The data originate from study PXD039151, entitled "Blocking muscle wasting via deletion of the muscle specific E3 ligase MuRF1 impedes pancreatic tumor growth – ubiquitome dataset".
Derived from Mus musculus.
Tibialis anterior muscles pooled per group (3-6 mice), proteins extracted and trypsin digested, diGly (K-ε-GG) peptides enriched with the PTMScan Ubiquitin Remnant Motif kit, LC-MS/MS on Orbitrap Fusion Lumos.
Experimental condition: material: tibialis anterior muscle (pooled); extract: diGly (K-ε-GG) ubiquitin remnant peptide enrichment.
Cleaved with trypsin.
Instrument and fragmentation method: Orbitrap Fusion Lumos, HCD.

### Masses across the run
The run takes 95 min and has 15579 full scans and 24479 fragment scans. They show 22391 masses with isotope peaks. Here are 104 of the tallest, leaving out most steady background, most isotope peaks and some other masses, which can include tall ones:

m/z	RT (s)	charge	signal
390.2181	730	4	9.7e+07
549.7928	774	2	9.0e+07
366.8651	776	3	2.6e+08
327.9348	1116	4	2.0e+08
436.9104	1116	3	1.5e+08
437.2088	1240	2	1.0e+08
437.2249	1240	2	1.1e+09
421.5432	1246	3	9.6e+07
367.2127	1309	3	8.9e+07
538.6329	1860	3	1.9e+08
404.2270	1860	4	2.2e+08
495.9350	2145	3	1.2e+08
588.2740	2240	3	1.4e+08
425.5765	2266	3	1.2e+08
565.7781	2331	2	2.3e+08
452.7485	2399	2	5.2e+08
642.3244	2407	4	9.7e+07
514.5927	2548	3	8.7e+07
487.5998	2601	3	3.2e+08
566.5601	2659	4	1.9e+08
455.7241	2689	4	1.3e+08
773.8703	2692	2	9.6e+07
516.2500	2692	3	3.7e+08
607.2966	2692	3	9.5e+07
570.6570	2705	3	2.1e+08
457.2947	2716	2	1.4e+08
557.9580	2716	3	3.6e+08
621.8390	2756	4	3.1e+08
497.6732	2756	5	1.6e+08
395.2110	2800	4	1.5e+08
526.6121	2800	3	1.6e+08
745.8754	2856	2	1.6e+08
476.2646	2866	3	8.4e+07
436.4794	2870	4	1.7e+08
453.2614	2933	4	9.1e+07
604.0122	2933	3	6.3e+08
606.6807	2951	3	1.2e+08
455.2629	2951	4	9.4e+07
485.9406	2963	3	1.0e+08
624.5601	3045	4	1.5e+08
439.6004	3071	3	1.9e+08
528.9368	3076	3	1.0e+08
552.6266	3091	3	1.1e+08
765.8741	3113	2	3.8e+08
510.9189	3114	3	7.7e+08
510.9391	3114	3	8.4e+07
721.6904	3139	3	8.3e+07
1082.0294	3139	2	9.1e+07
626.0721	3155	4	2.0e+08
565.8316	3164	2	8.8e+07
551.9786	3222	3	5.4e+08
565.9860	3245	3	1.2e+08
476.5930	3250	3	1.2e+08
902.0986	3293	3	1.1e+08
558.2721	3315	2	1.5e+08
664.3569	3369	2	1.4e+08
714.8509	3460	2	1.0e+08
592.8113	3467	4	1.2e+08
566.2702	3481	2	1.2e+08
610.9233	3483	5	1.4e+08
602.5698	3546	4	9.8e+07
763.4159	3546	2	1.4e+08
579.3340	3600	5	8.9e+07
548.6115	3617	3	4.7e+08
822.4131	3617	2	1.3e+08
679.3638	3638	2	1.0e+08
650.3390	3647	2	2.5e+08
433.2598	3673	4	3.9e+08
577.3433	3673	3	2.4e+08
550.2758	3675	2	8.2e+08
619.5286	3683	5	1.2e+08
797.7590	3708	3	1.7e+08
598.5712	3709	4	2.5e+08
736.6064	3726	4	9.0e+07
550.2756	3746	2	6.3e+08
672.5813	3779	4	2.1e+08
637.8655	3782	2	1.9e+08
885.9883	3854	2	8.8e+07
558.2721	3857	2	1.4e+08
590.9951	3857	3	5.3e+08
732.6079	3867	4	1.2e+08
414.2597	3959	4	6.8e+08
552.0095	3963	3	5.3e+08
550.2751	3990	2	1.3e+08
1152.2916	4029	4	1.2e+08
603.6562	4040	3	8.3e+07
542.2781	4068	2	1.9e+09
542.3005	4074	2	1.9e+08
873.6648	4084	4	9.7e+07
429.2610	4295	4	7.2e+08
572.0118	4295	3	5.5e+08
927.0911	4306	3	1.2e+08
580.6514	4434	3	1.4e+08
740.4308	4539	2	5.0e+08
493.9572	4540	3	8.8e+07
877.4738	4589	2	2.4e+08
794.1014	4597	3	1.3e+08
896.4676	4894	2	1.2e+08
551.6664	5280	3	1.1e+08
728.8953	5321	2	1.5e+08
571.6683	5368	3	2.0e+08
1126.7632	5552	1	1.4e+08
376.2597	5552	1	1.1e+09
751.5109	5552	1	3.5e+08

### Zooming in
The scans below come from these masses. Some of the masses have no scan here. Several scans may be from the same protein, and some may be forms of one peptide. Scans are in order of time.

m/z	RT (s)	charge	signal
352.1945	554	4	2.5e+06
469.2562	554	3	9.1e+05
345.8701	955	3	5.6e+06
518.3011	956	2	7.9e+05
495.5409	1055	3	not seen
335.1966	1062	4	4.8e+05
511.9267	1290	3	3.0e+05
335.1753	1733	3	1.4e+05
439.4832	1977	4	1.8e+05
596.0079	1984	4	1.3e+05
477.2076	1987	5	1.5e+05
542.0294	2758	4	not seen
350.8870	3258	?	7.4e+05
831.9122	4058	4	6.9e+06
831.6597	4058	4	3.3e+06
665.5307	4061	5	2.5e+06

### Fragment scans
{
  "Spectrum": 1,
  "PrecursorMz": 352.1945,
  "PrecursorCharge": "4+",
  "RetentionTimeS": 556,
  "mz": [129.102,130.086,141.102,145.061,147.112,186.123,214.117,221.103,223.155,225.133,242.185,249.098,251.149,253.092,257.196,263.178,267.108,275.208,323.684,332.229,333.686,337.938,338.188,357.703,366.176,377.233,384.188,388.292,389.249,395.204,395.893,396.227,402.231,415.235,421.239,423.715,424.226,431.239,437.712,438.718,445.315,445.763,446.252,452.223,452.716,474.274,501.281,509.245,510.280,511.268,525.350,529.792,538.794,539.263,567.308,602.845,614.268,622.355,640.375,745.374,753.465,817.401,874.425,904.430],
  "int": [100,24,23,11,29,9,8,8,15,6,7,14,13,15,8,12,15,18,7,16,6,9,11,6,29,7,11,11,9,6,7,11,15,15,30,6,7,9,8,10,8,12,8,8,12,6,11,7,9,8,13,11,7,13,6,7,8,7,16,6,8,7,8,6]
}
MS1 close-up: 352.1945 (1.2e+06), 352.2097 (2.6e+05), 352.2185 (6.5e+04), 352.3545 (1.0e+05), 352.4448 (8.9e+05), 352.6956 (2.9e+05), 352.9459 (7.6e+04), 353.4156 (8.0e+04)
Peak identities:
* 147.112 = y1
* 275.208 = y2
* 388.292 = y3
* 525.350 = y4
* 263.178 = y4^2
* 640.375 = y5
* 753.465 = y6
* 377.233 = y6^2
* 445.763 = y7^2
* 510.280 = y8^2
* 421.239 = y9^3
* 145.061 = b2
* 129.102 = y1-H2O
* 130.086 = y1-NH3
* 257.196 = y2-H2O
* 501.281 = y8-H2O^2
* 366.176 = internal-HID
* 509.245 = internal-K(gg)EH
Possible identities:
* SGK(gg)EHIDHIKK	99%

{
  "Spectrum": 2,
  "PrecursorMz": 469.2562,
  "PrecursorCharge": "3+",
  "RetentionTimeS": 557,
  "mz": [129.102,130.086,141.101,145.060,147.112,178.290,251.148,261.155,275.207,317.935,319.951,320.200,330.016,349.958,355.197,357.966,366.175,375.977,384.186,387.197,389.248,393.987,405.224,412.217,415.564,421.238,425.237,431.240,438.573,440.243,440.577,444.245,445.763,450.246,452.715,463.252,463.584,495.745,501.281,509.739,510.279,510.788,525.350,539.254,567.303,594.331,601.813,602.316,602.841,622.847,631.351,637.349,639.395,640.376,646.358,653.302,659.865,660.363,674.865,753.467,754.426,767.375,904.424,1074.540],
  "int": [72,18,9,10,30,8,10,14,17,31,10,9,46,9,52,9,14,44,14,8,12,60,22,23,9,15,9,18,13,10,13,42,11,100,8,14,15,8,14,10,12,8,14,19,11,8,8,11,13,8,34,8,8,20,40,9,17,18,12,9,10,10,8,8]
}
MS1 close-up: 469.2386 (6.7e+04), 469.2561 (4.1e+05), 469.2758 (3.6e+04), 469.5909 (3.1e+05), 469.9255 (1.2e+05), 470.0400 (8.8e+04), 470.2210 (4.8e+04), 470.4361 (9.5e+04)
The same neutral mass as scan 1, in a different charge state and at about the same time. The peaks in common include that scan's y1, y2, y4, y5, y6, y7^2, y8^2 and y9^3.
Peak identities:
* 147.112 = y1
* 275.207 = y2
* 525.350 = y4
* 640.376 = y5
* 753.467 = y6
* 445.763 = y7^2
* 510.279 = y8^2
* 631.351 = y9^2
* 421.238 = y9^3
* 659.865 = y10^2
* 440.243 = y10^3
* 145.060 = b2
* 387.197 = b3
* 653.302 = b5
* 509.739 = b8^2
* 129.102 = y1-H2O
* 130.086 = y1-NH3
* 501.281 = y8-H2O^2
* 622.847 = y9-NH3^2
* 463.252 = precursor-H2O^3
* 463.584 = precursor-NH3^3
* 366.175 = internal-HID
* 440.577 = y10^3 isotope
* 660.363 = y10^2 isotope
Possible identities:
* SGK(gg)EHIDHIKK	95%

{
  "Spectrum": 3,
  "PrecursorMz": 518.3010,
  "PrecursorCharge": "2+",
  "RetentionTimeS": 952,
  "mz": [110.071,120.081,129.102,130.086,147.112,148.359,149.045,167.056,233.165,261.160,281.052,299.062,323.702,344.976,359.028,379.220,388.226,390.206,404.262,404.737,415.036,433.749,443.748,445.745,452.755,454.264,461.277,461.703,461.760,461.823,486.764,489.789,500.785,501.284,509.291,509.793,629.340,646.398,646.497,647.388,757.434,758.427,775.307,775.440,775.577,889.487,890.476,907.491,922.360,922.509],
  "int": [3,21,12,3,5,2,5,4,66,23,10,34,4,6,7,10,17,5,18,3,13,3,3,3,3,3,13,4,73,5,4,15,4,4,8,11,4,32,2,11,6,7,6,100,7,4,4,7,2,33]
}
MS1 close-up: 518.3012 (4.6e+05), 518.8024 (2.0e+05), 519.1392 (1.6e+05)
Peak identities:
* 147.112 = y1
* 404.262 = y3
* 646.398 = y4
* 323.702 = y4^2
* 775.440 = y5
* 388.226 = y5^2
* 922.509 = y6
* 461.760 = y6^2
* 261.160 = b2
* 390.206 = b3
* 889.487 = b6
* 129.102 = y1-H2O
* 130.086 = y1-NH3
* 757.434 = y5-H2O
* 379.220 = y5-H2O^2
* 452.755 = y6-H2O^2
* 233.165 = a2
* 509.291 = precursor-H2O^2
* 120.081 = immonium F
Possible identities:
* LFEK(gg)TRK	95%

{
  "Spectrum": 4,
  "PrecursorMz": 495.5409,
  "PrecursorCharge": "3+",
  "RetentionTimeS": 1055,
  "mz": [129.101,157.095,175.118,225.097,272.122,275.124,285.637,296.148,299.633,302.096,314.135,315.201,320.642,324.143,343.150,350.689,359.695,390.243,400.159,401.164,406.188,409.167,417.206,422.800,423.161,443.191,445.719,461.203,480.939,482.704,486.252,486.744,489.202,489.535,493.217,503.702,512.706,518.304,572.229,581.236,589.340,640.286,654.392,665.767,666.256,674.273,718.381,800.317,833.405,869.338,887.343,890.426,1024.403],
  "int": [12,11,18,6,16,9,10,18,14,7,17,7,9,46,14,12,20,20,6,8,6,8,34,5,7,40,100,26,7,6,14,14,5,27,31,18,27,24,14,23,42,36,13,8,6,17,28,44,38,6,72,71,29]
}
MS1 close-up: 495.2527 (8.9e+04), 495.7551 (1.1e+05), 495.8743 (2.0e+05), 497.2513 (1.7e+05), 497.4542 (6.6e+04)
Peak identities:
* 175.118 = y1
* 406.188 = y3
* 493.217 = y4
* 640.286 = y5
* 320.642 = y5^2
* 800.317 = y6
* 887.343 = y7
* 1024.403 = y8
* 512.706 = y8^2
* 581.236 = y9^2
* 674.273 = y10^2
* 324.143 = b2
* 461.203 = b3
* 299.633 = b4^2
* 343.150 = b5^2
* 423.161 = b6^2
* 869.338 = y7-H2O
* 503.702 = y8-H2O^2
* 572.229 = y9-H2O^2
* 665.767 = y10-NH3^2
* 443.191 = b3-H2O
* 296.148 = a2
* 489.535 = precursor-H2O^3
* 225.097 = internal-HS
* 275.124 = internal-HH
Possible identities:
* HWHHSC(cam)FSC(cam)AR	99%

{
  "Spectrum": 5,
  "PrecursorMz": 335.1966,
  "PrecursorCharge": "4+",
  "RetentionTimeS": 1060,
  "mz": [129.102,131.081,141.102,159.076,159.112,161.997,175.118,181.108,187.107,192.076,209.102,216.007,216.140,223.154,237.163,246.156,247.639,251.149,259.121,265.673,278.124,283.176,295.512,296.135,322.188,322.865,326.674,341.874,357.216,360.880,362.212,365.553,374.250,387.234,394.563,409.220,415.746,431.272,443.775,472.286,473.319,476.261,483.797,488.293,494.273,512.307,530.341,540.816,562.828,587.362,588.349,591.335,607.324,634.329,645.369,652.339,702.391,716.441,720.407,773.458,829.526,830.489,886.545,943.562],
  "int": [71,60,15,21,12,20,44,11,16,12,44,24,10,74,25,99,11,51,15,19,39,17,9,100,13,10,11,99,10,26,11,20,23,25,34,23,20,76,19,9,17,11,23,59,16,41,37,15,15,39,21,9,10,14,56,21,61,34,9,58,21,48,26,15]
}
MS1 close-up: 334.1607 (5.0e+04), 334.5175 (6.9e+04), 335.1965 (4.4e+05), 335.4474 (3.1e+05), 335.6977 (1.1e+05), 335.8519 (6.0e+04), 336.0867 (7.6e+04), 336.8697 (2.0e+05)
Peak identities:
* 175.118 = y1
* 246.156 = y2
* 374.250 = y3
* 473.319 = y4
* 237.163 = y4^2
* 588.349 = y5
* 830.489 = y6
* 415.746 = y6^2
* 943.562 = y7
* 472.286 = y7^2
* 540.816 = y8^2
* 360.880 = y8^3
* 187.107 = b2
* 159.112 = a2
* 278.124 = internal-SAH-H2O
* 296.135 = internal-SAH
* 322.188 = internal-AHI
* 409.220 = internal-SAHI
Possible identities:
* VSAHIK(gg)DVKAR	55%
* VSAHIKDVK(gg)AR	45%
The peaks do not settle the modification site.

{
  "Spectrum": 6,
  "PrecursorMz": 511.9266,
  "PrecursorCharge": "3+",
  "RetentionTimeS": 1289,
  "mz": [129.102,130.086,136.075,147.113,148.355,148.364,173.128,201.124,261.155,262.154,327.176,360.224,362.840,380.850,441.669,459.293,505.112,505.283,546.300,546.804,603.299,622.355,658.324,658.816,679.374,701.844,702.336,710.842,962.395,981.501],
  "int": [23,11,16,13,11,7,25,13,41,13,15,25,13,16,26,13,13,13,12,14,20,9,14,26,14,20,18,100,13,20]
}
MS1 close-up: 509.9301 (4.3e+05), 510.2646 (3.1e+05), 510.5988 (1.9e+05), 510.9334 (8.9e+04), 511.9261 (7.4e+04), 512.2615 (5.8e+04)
Peak identities:
* 147.113 = y1
* 261.155 = y2
* 360.224 = y3
* 459.293 = y4
* 622.355 = y5
* 679.374 = y6
* 981.501 = y9
* 603.299 = y11^2
* 710.842 = y13^2
* 201.124 = b2
* 129.102 = y1-H2O
* 130.086 = y1-NH3
* 658.324 = y12-H2O^2
* 658.816 = y12-NH3^2
* 701.844 = y13-H2O^2
* 702.336 = y13-NH3^2
* 173.128 = a2
* 136.075 = immonium Y
Possible identities:
* LSQSHSNTGYVVNK	99%

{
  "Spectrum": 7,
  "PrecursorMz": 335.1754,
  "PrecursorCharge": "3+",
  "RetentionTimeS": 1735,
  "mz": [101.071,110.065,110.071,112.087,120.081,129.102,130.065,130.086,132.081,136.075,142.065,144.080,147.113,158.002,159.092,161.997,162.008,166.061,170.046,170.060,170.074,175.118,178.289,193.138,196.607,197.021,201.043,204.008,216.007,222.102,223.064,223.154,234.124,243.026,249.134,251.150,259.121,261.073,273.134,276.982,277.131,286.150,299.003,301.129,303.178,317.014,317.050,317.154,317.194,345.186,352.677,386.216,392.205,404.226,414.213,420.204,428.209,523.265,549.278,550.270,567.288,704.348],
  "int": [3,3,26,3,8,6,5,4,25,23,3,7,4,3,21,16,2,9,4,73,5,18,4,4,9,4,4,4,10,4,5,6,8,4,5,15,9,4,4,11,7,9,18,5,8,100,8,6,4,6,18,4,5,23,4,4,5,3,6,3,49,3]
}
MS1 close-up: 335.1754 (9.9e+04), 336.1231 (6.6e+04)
Peak identities:
* 175.118 = y1
* 303.178 = y2
* 404.226 = y3
* 567.288 = y4
* 704.348 = y5
* 352.677 = y5^2
* 286.150 = y2-NH3
* 386.216 = y3-H2O
* 549.278 = y4-H2O
* 414.213 = internal-LHY
* 101.071 = immonium Q
* 110.071 = immonium H
* 112.087 = immonium R-NH3
* 136.075 = immonium Y
* 159.092 = immonium W
Possible identities:
* WLHYTQR	99%

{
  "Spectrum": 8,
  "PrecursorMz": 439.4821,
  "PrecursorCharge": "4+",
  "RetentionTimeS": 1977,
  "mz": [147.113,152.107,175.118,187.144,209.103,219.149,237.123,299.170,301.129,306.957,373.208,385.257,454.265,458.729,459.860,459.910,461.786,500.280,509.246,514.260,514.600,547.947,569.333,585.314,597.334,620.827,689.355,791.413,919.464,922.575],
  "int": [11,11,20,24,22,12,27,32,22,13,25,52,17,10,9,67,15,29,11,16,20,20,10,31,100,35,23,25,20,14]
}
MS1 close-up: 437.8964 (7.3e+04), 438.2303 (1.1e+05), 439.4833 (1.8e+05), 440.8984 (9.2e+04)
Peak identities:
* 175.118 = y1
* 385.257 = y3
* 500.280 = y4
* 597.334 = y5
* 299.170 = y5^2
* 791.413 = y7
* 919.464 = y8
* 585.314 = y10^2
* 620.827 = y11^2
* 689.355 = y12^2
* 459.910 = y12^3
* 514.260 = y13^3
* 547.947 = y14^3
* 187.144 = a2
* 209.103 = internal-HA
* 301.129 = internal-YH
* 514.600 = y13^3 isotope
Possible identities:
* LTYHAHLQGHPDLPR	99%

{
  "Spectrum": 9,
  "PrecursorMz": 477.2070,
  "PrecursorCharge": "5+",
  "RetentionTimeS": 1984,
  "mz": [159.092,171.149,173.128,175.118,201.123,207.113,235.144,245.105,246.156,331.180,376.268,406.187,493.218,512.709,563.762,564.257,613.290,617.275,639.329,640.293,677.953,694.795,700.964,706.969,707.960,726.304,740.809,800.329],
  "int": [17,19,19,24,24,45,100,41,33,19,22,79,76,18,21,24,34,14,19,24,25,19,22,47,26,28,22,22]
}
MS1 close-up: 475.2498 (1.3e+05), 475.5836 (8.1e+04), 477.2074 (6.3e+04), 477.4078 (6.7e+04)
Peak identities:
* 175.118 = y1
* 246.156 = y2
* 406.187 = y3
* 493.218 = y4
* 640.293 = y5
* 800.329 = y6
* 512.709 = y8^2
* 677.953 = y15^3
* 706.969 = y16^3
* 235.144 = a2
* 159.092 = immonium W
Possible identities:
* YVSFEDRHWHHSC(cam)FSC(cam)AR at M+1	99%

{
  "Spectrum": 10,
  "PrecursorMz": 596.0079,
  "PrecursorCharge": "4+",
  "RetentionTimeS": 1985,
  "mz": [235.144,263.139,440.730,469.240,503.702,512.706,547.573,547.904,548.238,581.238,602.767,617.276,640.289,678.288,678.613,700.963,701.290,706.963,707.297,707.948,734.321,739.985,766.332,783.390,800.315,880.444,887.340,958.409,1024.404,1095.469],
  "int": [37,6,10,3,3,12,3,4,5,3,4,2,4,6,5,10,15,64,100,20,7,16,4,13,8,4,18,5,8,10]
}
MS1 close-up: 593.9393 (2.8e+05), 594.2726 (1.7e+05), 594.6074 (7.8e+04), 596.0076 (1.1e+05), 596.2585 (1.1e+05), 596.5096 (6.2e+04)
Against scan 4, the neutral mass is about 896.40 Da heavier. The peaks in common include that scan's y5, y6, y7, y8, y8^2 and y9^2.
Peak identities:
* 640.289 = y5
* 800.315 = y6
* 887.340 = y7
* 1024.404 = y8
* 512.706 = y8^2
* 581.238 = y9^2
* 547.573 = y12^3
* 706.963 = y16^3
* 739.985 = y17^3
* 263.139 = b2
* 503.702 = y8-H2O^2
* 235.144 = a2
* 548.238 = internal-WHHS
* 547.904 = y12^3 isotope
* 707.297 = y16^3 isotope
Possible identities:
* YVSFEDRHWHHSC(cam)FSC(cam)AR	90%

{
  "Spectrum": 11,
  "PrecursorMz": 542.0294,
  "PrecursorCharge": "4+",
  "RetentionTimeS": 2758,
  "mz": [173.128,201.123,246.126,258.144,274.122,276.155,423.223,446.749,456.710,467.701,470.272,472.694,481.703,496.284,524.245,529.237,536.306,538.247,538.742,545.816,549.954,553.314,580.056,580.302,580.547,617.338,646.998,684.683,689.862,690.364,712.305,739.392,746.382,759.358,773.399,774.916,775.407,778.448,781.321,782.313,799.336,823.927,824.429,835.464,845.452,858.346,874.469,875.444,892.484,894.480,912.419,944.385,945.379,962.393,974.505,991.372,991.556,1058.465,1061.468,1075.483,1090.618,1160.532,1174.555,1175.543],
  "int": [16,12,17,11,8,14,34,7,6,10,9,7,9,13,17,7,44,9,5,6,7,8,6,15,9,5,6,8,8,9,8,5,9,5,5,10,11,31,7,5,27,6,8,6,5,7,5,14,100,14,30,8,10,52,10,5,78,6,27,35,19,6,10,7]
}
Relative to scan 6, this peptide measures about 631.33 Da heavier. Shared peaks include that scan's b2. Moved by the same mass: scan 6's y1 to 778.448 (y5 here), y2 to 892.484 (y6 here), y3 to 991.556 (y7 here), y4 to 1090.618 (y8 here).
Peak identities:
* 276.155 = y2
* 423.223 = y3
* 536.306 = y4
* 778.448 = y5
* 892.484 = y6
* 446.749 = y6^2
* 991.556 = y7
* 496.284 = y7^2
* 1090.618 = y8
* 545.816 = y8^2
* 875.444 = y14^2
* 684.683 = y17^3
* 201.123 = b2
* 912.419 = b9
* 456.710 = b9^2
* 1075.483 = b10
* 538.247 = b10^2
* 1174.555 = b11
* 258.144 = y2-H2O
* 874.469 = y6-H2O
* 1058.465 = b10-NH3
* 529.237 = b10-H2O^2
* 173.128 = a2
* 470.272 = internal-NK(gg)L
* 617.338 = internal-NK(gg)LF
Possible identities:
* LSQSHSNTGYVVNK(gg)LFEK	99%

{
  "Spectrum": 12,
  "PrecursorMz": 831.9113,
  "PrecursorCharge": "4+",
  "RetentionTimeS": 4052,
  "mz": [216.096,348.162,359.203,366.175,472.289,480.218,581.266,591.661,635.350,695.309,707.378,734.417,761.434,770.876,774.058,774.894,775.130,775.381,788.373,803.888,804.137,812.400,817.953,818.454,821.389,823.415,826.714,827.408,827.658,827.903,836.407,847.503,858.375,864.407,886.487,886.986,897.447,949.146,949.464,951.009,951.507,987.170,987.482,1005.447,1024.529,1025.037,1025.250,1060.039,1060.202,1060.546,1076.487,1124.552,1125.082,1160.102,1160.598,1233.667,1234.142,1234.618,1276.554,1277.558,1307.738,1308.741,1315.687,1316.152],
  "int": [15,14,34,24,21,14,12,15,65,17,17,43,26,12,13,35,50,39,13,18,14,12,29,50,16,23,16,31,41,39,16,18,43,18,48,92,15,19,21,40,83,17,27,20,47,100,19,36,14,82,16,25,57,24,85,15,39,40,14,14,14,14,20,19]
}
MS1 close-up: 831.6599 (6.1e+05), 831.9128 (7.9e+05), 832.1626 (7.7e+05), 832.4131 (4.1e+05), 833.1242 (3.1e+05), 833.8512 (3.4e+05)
Peak identities:
* 359.203 = y3
* 472.289 = y4
* 635.350 = y5
* 734.417 = y6
* 847.503 = y7
* 1307.738 = y11
* 818.454 = y14^2
* 886.986 = y15^2
* 591.661 = y15^3
* 951.507 = y16^2
* 1025.037 = y17^2
* 1060.546 = y18^2
* 707.378 = y18^3
* 1125.082 = y19^2
* 1160.598 = y20^2
* 774.058 = y20^3
* 1234.142 = y21^2
* 949.146 = y24^3
* 987.170 = y25^3
* 366.175 = b3
* 480.218 = b4
* 581.266 = b5
* 695.309 = b6
* 348.162 = b6^2
* 858.375 = b7
* 1005.447 = b8
* 1076.487 = b9
* 1276.554 = b11
* 826.714 = b21^3
* 864.407 = b22^3
* 827.408 = precursor-H2O^4
* 827.658 = precursor-NH3^4
* 827.903 = precursor-NH3^4 isotope
* 1277.558 = b11 isotope
* 1308.741 = y11 isotope
Possible identities:
* LDHNTNYFAEAFEHN(deam)GRPYSLLVYIPSR	80%
* LDHNTNYFAEAFEHNGRPYSLLVYIPSR at M+1	5%

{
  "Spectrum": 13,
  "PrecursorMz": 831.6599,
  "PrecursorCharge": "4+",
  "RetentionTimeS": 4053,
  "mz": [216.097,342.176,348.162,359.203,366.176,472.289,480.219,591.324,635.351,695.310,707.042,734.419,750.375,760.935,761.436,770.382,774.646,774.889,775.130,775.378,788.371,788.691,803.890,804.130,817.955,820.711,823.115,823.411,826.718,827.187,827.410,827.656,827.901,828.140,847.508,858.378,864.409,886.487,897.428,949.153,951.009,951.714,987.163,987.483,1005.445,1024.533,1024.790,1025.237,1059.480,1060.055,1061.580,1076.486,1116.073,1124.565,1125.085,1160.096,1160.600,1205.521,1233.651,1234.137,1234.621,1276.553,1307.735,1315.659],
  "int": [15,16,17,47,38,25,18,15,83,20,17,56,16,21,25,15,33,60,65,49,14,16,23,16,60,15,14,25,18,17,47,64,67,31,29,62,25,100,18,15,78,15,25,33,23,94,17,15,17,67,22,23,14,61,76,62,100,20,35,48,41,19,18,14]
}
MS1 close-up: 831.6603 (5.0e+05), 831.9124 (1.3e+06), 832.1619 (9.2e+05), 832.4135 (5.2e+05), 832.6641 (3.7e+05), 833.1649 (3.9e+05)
Peak identities:
* 359.203 = y3
* 472.289 = y4
* 635.351 = y5
* 734.419 = y6
* 847.508 = y7
* 1307.735 = y11
* 760.935 = y13^2
* 817.955 = y14^2
* 886.487 = y15^2
* 591.324 = y15^3
* 951.009 = y16^2
* 1024.533 = y17^2
* 1060.055 = y18^2
* 707.042 = y18^3
* 1124.565 = y19^2
* 1160.096 = y20^2
* 1233.651 = y21^2
* 366.176 = b3
* 480.219 = b4
* 695.310 = b6
* 348.162 = b6^2
* 858.378 = b7
* 1005.445 = b8
* 1076.486 = b9
* 1205.521 = b10
* 1276.553 = b11
* 788.691 = b20^3
* 342.176 = y3-NH3
* 1116.073 = y19-NH3^2
* 827.410 = precursor-NH3^4
* 216.097 = internal-NT
* 761.436 = y13^2 isotope
* 827.656 = precursor-NH3^4 isotope
* 827.901 = precursor-NH3^4 2nd isotope
* 1160.600 = y20^2 isotope
Possible identities:
* LDHNTNYFAEAFEHNGRPYSLLVYIPSR	99%

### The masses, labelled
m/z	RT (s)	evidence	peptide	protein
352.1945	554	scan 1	SGK(gg)EHIDHIKK	Cavin4
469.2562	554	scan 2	SGK(gg)EHIDHIKK	Cavin4
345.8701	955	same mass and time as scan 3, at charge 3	LFEK(gg)TRK	Cavin4
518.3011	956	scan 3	LFEK(gg)TRK	Cavin4
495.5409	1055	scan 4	HWHHSC(cam)FSC(cam)AR	Fhl3
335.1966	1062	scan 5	VSAHIK(gg)DVKAR (site uncertain)	Cavin4
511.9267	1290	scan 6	LSQSHSNTGYVVNK	Cavin4
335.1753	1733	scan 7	WLHYTQR	Sgca
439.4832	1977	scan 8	LTYHAHLQGHPDLPR	Sgca
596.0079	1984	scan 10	YVSFEDRHWHHSC(cam)FSC(cam)AR	Fhl3
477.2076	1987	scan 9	YVSFEDRHWHHSC(cam)FSC(cam)AR at M+1	Fhl3
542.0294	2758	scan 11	LSQSHSNTGYVVNK(gg)LFEK	Cavin4
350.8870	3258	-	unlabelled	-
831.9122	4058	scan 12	LDHNTNYFAEAFEHN(deam)GRPYSLLVYIPSR (modification uncertain)	Gbe1
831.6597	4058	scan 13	LDHNTNYFAEAFEHNGRPYSLLVYIPSR	Gbe1
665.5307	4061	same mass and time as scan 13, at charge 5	LDHNTNYFAEAFEHNGRPYSLLVYIPSR	Gbe1

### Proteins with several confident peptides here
- Scans 1, 2, 3, 5, 6 and 11: 5 peptides of Caveolae-associated protein 4 (Cavin4, A2AMM0). These scans cover residues 75-106 and 189-199 of its 362 residues.
- Scans 4, 9 and 10: 2 peptides of Four and a half LIM domains protein 3 (Fhl3, Q9R059). These scans cover residues 245-262 of its 289 residues.
- Scans 7 and 8: 2 peptides of Alpha-sarcoglycan (Sgca, P82350). These scans cover residues 60-81 of its 387 residues.